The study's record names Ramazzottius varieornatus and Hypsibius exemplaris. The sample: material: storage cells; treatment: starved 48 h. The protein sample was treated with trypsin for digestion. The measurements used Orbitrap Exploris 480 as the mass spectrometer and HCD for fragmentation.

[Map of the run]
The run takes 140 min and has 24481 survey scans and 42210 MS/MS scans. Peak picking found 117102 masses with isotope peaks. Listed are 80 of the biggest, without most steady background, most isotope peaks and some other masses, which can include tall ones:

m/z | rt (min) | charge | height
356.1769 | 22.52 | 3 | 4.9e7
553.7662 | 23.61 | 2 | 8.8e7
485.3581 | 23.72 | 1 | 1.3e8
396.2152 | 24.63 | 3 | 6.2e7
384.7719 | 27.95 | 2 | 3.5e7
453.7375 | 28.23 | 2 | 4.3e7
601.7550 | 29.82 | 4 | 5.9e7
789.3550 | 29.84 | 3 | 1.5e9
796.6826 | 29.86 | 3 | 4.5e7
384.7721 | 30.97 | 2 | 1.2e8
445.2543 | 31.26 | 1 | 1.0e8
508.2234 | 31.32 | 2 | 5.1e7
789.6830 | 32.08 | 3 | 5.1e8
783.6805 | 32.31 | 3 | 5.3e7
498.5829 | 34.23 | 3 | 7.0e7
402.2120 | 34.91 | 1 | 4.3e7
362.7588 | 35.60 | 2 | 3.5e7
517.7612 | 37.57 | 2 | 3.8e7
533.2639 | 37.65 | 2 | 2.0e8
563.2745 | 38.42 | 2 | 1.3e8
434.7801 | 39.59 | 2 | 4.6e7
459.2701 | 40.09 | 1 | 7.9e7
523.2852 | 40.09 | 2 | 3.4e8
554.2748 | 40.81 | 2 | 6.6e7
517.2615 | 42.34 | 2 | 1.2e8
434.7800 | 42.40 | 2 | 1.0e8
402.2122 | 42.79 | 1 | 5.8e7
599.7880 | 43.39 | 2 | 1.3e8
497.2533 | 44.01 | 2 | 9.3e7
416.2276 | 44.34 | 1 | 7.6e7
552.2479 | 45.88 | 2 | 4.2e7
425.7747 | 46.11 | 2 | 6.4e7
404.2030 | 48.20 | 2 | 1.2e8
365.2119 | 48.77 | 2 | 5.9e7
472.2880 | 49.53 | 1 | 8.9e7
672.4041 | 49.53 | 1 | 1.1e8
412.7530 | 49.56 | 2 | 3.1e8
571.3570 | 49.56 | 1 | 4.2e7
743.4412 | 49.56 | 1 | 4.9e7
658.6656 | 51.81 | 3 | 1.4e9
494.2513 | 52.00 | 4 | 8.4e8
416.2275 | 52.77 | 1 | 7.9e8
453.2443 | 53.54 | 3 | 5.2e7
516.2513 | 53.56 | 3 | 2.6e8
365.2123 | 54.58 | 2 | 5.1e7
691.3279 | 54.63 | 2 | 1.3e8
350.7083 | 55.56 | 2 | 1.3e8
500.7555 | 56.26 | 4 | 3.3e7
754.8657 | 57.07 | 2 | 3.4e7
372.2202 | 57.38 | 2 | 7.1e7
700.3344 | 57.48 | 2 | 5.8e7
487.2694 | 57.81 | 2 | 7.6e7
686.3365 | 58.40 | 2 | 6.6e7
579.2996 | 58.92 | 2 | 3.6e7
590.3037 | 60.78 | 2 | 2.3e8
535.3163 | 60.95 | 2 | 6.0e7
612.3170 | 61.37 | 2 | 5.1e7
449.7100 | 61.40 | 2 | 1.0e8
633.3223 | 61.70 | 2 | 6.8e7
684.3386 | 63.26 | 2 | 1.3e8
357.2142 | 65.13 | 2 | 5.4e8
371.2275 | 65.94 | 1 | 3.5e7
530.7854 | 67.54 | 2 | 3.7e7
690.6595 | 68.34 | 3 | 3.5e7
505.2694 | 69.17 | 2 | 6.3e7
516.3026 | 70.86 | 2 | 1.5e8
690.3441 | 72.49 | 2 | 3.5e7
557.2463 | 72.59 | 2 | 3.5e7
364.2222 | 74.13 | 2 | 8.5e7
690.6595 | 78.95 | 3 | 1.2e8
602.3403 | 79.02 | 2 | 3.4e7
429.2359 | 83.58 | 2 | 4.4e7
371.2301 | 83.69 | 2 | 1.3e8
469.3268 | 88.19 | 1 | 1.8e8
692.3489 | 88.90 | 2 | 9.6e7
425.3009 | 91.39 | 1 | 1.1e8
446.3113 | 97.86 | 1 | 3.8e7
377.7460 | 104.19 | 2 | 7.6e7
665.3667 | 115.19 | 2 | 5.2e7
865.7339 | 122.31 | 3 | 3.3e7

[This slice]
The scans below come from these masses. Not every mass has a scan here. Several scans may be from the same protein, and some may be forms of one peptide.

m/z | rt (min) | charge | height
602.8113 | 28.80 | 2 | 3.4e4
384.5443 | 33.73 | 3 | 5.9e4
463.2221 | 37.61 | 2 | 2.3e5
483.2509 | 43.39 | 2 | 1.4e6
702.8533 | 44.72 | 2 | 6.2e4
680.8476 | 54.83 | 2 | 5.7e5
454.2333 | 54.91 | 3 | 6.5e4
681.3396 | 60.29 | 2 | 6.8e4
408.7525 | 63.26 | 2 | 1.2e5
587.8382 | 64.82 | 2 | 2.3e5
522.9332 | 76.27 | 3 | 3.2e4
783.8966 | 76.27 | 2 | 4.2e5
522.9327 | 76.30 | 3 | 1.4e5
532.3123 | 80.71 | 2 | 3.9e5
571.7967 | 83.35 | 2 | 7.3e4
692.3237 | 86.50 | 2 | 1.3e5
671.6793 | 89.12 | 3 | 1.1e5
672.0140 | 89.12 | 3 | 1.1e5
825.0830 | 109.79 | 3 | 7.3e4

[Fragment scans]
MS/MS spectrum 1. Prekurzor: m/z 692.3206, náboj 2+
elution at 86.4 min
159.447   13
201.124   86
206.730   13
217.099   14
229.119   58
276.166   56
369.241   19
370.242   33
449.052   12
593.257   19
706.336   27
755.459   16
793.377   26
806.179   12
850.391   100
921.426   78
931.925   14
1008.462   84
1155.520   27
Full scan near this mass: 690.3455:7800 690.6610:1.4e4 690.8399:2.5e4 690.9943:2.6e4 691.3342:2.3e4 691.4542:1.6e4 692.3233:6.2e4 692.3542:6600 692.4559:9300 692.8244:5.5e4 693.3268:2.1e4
Candidate peptides:
* DLFSAGSLDSDTR (confidence 99%)
Source protein: Serpin B9 (BV898_06175, A0A1W0WXI4)
Ions assigned: 276.166 is y2+; 593.257 is y5+; 706.336 is y6+; 793.377 is y7+; 850.391 is y8+; 921.426 is y9+; 1008.462 is y10+; 1155.520 is y11+; 229.119 is b2+; 201.124 is a2+

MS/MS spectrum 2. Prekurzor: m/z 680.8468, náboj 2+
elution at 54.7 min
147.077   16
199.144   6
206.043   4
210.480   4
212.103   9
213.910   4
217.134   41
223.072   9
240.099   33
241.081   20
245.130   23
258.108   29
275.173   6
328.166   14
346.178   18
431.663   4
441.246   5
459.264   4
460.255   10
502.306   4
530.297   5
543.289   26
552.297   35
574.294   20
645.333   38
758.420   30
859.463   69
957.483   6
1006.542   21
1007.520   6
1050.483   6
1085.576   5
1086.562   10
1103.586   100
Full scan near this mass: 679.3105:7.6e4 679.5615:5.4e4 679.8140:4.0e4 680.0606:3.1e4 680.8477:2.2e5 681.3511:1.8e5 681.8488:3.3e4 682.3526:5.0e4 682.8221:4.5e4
Candidate peptides:
* EQPFTLANGQQK (confidence 99%)
Source protein: Serpin B9 (BV898_06175, A0A1W0WXI4)
Ions assigned: 275.173 is y2+; 460.255 is y4+; 574.294 is y5+; 645.333 is y6+; 758.420 is y7+; 859.463 is y8+; 1006.542 is y9+; 1103.586 is y10+; 552.297 is y10++; 258.108 is b2+; 1085.576 is y10-H2O+; 1086.562 is y10-NH3+; 543.289 is y10-H2O++; 240.099 is b2-H2O+; 241.081 is b2-NH3+; 217.134 is int PF-CO; 245.130 is int PF; 328.166 is int PFT-H2O; 346.178 is int PFT; 459.264 is int PFTL; 530.297 is int PFTLA

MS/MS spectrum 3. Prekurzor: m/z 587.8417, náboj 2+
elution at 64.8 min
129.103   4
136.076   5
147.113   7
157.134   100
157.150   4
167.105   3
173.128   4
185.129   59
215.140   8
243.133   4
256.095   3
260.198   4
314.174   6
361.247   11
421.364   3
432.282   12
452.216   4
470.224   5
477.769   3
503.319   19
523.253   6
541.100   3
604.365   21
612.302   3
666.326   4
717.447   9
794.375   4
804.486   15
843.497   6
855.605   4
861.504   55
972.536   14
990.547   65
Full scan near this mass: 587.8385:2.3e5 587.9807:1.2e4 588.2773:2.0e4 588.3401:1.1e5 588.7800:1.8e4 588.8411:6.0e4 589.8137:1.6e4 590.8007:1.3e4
Candidate peptides:
* ALEGSLTAATLK (confidence 90%)
Source protein: Serpin B9 (BV898_06175, A0A1W0WXI4)
Ions assigned: 147.113 is y1+; 260.198 is y2+; 361.247 is y3+; 432.282 is y4+; 503.319 is y5+; 604.365 is y6+; 717.447 is y7+; 804.486 is y8+; 861.504 is y9+; 990.547 is y10+; 185.129 is b2+; 314.174 is b3+; 129.103 is y1-H2O+; 843.497 is y9-H2O+; 972.536 is y10-H2O+; 157.134 is a2+; 215.140 is int LT; 243.133 is int LE

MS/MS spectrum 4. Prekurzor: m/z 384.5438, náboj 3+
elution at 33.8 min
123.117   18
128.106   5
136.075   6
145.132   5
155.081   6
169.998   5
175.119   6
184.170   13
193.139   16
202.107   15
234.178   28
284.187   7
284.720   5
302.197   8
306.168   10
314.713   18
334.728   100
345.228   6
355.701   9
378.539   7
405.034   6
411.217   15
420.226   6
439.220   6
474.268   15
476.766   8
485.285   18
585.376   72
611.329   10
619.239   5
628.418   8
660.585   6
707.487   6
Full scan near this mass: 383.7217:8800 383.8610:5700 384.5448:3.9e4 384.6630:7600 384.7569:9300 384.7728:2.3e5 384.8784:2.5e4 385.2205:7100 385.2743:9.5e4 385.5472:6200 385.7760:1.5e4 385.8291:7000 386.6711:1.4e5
Candidate peptides:
* QALEVHEAVR (confidence 99%)
Source protein: Nuclear cap-binding protein subunit 1 (BV898_10139, A0A1W0WKL7)
Ions assigned: 175.119 is y1+; 345.228 is y3+; 474.268 is y4+; 611.329 is y5+; 306.168 is y5++; 355.701 is y6++; 420.226 is y7++; 476.766 is y8++; 411.217 is y7-H2O++; 378.539 is precursor-H2O+++

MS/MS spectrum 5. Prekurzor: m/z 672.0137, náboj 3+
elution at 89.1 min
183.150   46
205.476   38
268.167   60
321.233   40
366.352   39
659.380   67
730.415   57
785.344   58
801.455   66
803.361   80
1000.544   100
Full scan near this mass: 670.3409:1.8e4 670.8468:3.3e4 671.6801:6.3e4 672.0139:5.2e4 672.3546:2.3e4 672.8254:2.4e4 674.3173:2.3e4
Candidate peptides:
* QADASTSAAPLGAAAAAAAAVEK selected as M+1 (confidence 60%)
Source protein: 26S proteasome non-ATPase regulatory subunit 2 (BV898_09726, A0A1W0WLK2), if the peptide is right
Ions assigned: 659.380 is y7+; 730.415 is y8+; 801.455 is y9+; 1000.544 is y12+; 803.361 is b9+; 785.344 is b9-H2O+; 268.167 is int PLG

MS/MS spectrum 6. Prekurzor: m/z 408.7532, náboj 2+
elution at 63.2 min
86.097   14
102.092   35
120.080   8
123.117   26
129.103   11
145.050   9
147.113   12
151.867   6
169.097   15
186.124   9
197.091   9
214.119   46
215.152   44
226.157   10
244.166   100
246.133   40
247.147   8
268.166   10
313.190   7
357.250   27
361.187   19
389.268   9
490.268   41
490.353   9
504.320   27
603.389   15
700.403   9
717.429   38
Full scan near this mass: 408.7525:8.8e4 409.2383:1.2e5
Candidate peptides:
* VNVFLPK (confidence 99%)
Source protein: Serpin B9 (BV898_06175, A0A1W0WXI4)
Ions assigned: 147.113 is y1+; 244.166 is y2+; 357.250 is y3+; 504.320 is y4+; 603.389 is y5+; 717.429 is y6+; 214.119 is b2+; 313.190 is b3+; 129.103 is y1-H2O+; 226.157 is y2-H2O+; 700.403 is y6-NH3+; 197.091 is b2-NH3+; 186.124 is a2+; 247.147 is int VF; 361.187 is int NVF; 86.097 is immonium L/I; 120.080 is immonium F

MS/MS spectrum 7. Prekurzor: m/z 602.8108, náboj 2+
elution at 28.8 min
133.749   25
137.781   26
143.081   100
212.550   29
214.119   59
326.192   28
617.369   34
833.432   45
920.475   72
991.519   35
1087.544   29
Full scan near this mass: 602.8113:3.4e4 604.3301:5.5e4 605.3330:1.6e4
Candidate peptides:
* AAAASDTAVVGSGK (confidence 90%)
Source protein: Protein CASC3 (BV898_06540, A0A1W0WW67)
Ions assigned: 617.369 is y7+; 833.432 is y9+; 920.475 is y10+; 991.519 is y11+; 143.081 is b2+; 214.119 is b3+

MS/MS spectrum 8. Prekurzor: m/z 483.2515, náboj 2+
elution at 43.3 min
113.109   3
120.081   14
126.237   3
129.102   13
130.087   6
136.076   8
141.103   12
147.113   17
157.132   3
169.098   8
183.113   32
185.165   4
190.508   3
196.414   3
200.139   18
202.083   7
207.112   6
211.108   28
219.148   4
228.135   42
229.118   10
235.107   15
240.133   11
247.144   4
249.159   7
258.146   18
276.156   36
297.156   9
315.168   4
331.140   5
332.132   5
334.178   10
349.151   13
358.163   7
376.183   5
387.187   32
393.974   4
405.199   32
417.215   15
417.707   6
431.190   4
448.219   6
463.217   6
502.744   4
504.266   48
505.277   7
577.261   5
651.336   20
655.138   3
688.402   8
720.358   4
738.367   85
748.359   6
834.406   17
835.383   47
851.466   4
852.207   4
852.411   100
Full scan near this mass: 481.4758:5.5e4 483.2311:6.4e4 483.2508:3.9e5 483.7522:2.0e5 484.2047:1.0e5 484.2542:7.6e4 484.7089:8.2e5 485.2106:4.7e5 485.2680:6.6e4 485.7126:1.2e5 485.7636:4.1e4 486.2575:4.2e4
Candidate peptides:
* INSFVEEK (confidence 99%)
Source protein: Serpin B9 (BV898_06175, A0A1W0WXI4)
Ions assigned: 147.113 is y1+; 276.156 is y2+; 405.199 is y3+; 504.266 is y4+; 651.336 is y5+; 738.367 is y6+; 852.411 is y7+; 228.135 is b2+; 315.168 is b3+; 129.102 is y1-H2O+; 130.087 is y1-NH3+; 258.146 is y2-H2O+; 387.187 is y3-H2O+; 720.358 is y6-H2O+; 834.406 is y7-H2O+; 835.383 is y7-NH3+; 417.707 is y7-H2O++; 211.108 is b2-NH3+; 297.156 is b3-H2O+; 200.139 is a2+; 202.083 is int NS; 207.112 is int SF-CO; 219.148 is int FV-CO; 229.118 is int VE; 235.107 is int SF; 247.144 is int FV; 331.140 is int NSF-H2O; 334.178 is int SFV; 349.151 is int NSF; 358.163 is int VEE; 448.219 is int NSFV; 463.217 is int SFVE; 120.081 is immonium F

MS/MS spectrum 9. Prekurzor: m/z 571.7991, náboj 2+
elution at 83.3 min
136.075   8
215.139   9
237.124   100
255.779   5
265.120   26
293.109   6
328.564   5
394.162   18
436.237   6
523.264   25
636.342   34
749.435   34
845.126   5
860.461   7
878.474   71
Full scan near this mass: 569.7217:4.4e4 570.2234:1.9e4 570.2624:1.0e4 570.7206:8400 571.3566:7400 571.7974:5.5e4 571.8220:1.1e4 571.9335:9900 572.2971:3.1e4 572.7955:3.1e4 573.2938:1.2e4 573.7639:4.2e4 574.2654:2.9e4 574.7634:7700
Candidate peptides:
* TYEILSNFR (confidence 99%)
Source protein: Serpin B9 (BV898_06175, A0A1W0WXI4)
Ions assigned: 436.237 is y3+; 523.264 is y4+; 636.342 is y5+; 749.435 is y6+; 878.474 is y7+; 265.120 is b2+; 394.162 is b3+; 860.461 is y7-H2O+; 237.124 is a2+; 136.075 is immonium Y

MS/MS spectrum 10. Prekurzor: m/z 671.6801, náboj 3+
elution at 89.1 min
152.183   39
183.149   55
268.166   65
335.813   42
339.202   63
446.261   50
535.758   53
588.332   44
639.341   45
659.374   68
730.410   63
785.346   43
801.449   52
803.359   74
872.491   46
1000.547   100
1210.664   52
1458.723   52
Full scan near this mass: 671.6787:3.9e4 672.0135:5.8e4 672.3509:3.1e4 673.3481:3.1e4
Candidate peptides:
* QADASTSAAPLGAAAAAAAAVEK (confidence 90%)
Source protein: 26S proteasome non-ATPase regulatory subunit 2 (BV898_09726, A0A1W0WLK2)
Ions assigned: 446.261 is y4+; 588.332 is y6+; 659.374 is y7+; 730.410 is y8+; 801.449 is y9+; 872.491 is y10+; 1000.547 is y12+; 1210.664 is y14+; 803.359 is b9+; 785.346 is b9-H2O+; 268.166 is int PLG; 339.202 is int APLG

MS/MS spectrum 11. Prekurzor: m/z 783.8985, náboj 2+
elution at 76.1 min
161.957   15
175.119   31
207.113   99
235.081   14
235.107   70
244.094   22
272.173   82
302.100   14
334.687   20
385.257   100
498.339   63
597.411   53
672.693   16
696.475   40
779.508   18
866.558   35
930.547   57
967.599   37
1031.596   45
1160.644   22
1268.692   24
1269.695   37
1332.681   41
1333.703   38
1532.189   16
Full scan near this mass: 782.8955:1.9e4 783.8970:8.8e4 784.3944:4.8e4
Candidate peptides:
* YAGDETSM[+15.9949]VVILPR (confidence 99%)
Source protein: Serpin B9 (BV898_06175, A0A1W0WXI4)
Ions assigned: 175.119 is y1+; 272.173 is y2+; 385.257 is y3+; 498.339 is y4+; 597.411 is y5+; 696.475 is y6+; 930.547 is y8+; 1031.596 is y9+; 1160.644 is y10+; 1332.681 is y12+; 235.107 is b2+; 967.599 is y9-CH4SO+; 1268.692 is y12-CH4SO+; 207.113 is a2+; 244.094 is int AGD; 302.100 is int GDE

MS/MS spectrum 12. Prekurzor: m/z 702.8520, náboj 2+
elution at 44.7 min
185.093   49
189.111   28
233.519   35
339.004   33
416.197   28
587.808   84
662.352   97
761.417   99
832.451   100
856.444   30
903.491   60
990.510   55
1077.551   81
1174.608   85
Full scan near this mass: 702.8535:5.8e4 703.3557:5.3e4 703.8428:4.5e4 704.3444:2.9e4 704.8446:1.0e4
Candidate peptides:
* ETPSSAAVSETAVR (confidence 99%)
Source protein: Protein CASC3 (BV898_06540, A0A1W0WW67)
Ions assigned: 662.352 is y6+; 761.417 is y7+; 832.451 is y8+; 903.491 is y9+; 990.510 is y10+; 1077.551 is y11+; 1174.608 is y12+; 587.808 is y12++; 185.093 is int PS

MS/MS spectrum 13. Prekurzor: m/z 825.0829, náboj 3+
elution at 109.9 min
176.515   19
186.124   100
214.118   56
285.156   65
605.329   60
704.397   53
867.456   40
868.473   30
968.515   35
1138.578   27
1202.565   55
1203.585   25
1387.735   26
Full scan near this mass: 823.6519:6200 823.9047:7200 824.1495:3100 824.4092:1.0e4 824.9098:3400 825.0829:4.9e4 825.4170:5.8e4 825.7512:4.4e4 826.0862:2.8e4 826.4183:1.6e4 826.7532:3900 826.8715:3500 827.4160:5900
Candidate peptides:
* NVALSPFSAEAALSM[+15.9949]TYVGAAGTTK (confidence 90%)
Source protein: Serpin B9 (BV898_06175, A0A1W0WXI4)
Ions assigned: 605.329 is y7+; 704.397 is y8+; 867.456 is y9+; 968.515 is y10+; 1202.565 is y12+; 214.118 is b2+; 285.156 is b3+; 1138.578 is y12-CH4SO+; 186.124 is a2+

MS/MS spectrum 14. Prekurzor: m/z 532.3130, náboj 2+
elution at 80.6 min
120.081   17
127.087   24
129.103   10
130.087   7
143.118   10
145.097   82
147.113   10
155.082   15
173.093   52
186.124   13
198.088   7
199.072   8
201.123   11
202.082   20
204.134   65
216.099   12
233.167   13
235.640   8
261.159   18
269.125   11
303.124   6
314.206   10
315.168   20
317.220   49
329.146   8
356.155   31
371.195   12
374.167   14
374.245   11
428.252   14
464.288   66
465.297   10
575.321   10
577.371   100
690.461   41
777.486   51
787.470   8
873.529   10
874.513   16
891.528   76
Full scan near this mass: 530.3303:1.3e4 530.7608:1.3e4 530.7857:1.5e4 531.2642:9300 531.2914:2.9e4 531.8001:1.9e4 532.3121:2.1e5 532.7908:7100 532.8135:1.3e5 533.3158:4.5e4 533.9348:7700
Candidate peptides:
* ATNSILFLGK (confidence 99%)
Source protein: a variant or close relative of Serpin B9 (BV898_06175, A0A1W0WXI4)
Ions assigned: 147.113 is y1+; 204.134 is y2+; 317.220 is y3+; 464.288 is y4+; 577.371 is y5+; 690.461 is y6+; 777.486 is y7+; 891.528 is y8+; 173.093 is b2+; 374.167 is b4+; 129.103 is y1-H2O+; 130.087 is y1-NH3+; 186.124 is y2-H2O+; 873.529 is y8-H2O+; 874.513 is y8-NH3+; 155.082 is b2-H2O+; 269.125 is b3-H2O+; 356.155 is b4-H2O+; 145.097 is a2+; 198.088 is int TN-H2O; 201.123 is int SI; 202.082 is int NS; 216.099 is int TN; 233.167 is int LF-CO; 261.159 is int LF; 314.206 is int SIL; 315.168 is int NSI; 374.245 is int ILF; 428.252 is int NSIL; 120.081 is immonium F

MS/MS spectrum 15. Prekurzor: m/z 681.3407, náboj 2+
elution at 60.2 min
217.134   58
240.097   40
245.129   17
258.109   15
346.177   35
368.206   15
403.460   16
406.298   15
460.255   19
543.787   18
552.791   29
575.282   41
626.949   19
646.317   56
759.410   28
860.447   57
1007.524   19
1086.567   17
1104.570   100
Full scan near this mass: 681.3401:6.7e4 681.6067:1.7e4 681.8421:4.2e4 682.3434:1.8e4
Against scan 2, this peptide measures about 0.99 Da heavier. Shared peaks include that scan's b2+ and y4+. Moved by the same mass: scan 2's y5+ to 575.282, y6+ to 646.317, y7+ to 759.410, y8+ to 860.447, y9+ to 1007.524.
Candidate peptides:
* EQPFTLAN[+0.9840]GQQK (confidence 98%)
Source protein: Serpin B9 (BV898_06175, A0A1W0WXI4)
Ions assigned: 460.255 is y4+; 575.282 is y5+; 646.317 is y6+; 759.410 is y7+; 860.447 is y8+; 1007.524 is y9+; 1104.570 is y10+; 552.791 is y10++; 258.109 is b2+; 1086.567 is y10-H2O+; 543.787 is y10-H2O++; 240.097 is b2-H2O+; 217.134 is int PF-CO; 245.129 is int PF; 346.177 is int PFT

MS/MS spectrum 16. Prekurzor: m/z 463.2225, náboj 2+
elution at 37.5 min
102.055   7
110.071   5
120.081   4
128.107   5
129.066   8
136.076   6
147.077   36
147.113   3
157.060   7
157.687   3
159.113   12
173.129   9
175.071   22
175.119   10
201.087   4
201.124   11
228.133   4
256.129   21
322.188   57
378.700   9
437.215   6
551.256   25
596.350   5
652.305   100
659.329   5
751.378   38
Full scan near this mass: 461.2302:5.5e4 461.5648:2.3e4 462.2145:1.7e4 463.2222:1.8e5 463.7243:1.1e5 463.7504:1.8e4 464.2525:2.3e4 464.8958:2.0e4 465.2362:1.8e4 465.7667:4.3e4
Candidate peptides:
* SSVTNDFR (confidence 99%)
Source protein: Serpin B9 (BV898_06175, A0A1W0WXI4)
Ions assigned: 175.119 is y1+; 322.188 is y2+; 437.215 is y3+; 551.256 is y4+; 652.305 is y5+; 751.378 is y6+; 175.071 is b2+; 157.060 is b2-H2O+; 256.129 is b3-H2O+; 147.077 is a2+; 173.129 is int VT-CO; 201.124 is int VT; 120.081 is immonium F

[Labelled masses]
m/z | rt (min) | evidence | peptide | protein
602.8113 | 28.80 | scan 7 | AAAASDTAVVGSGK | Protein CASC3 (A0A1W0WW67)
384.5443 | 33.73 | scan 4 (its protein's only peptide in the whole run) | QALEVHEAVR | Nuclear cap-binding protein subunit 1 (A0A1W0WKL7) (rests on one peptide)
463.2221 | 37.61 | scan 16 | SSVTNDFR | Serpin B9 (A0A1W0WXI4)
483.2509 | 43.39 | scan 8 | INSFVEEK | Serpin B9 (A0A1W0WXI4)
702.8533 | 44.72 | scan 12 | ETPSSAAVSETAVR | Protein CASC3 (A0A1W0WW67)
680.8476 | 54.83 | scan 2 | EQPFTLANGQQK | Serpin B9 (A0A1W0WXI4)
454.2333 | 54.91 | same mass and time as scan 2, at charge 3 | EQPFTLANGQQK | Serpin B9 (A0A1W0WXI4)
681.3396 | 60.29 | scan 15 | EQPFTLAN[+0.9840]GQQK | Serpin B9 (A0A1W0WXI4)
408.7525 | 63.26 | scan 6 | VNVFLPK | Serpin B9 (A0A1W0WXI4)
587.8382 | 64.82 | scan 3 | ALEGSLTAATLK | Serpin B9 (A0A1W0WXI4)
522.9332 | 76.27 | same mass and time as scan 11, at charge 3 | YAGDETSM[+15.9949]VVILPR | Serpin B9 (A0A1W0WXI4)
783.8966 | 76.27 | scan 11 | YAGDETSM[+15.9949]VVILPR | Serpin B9 (A0A1W0WXI4)
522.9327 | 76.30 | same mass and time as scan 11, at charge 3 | YAGDETSM[+15.9949]VVILPR | Serpin B9 (A0A1W0WXI4)
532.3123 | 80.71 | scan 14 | ATNSILFLGK | a variant or close relative of Serpin B9 (A0A1W0WXI4)
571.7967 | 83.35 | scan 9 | TYEILSNFR | Serpin B9 (A0A1W0WXI4)
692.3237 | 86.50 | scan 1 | DLFSAGSLDSDTR | Serpin B9 (A0A1W0WXI4)
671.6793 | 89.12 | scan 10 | QADASTSAAPLGAAAAAAAAVEK | 26S proteasome non-ATPase regulatory subunit 2 (A0A1W0WLK2)
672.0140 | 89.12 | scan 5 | QADASTSAAPLGAAAAAAAAVEK selected as M+1 (uncertain) | 26S proteasome non-ATPase regulatory subunit 2 (A0A1W0WLK2), if the peptide is right
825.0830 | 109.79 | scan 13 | NVALSPFSAEAALSM[+15.9949]TYVGAAGTTK | Serpin B9 (A0A1W0WXI4)

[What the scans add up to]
- Scans 1, 2, 3, 6, 8, 9, 11, 13, 14, 15 and 16: 10 peptides of Serpin B9 (BV898_06175, A0A1W0WXI4) or of its close relatives.
- Scans 7 and 12: 2 peptides of Protein CASC3 (BV898_06540, A0A1W0WW67). These scans cover residues 82-95 and 280-293 of its 783 residues.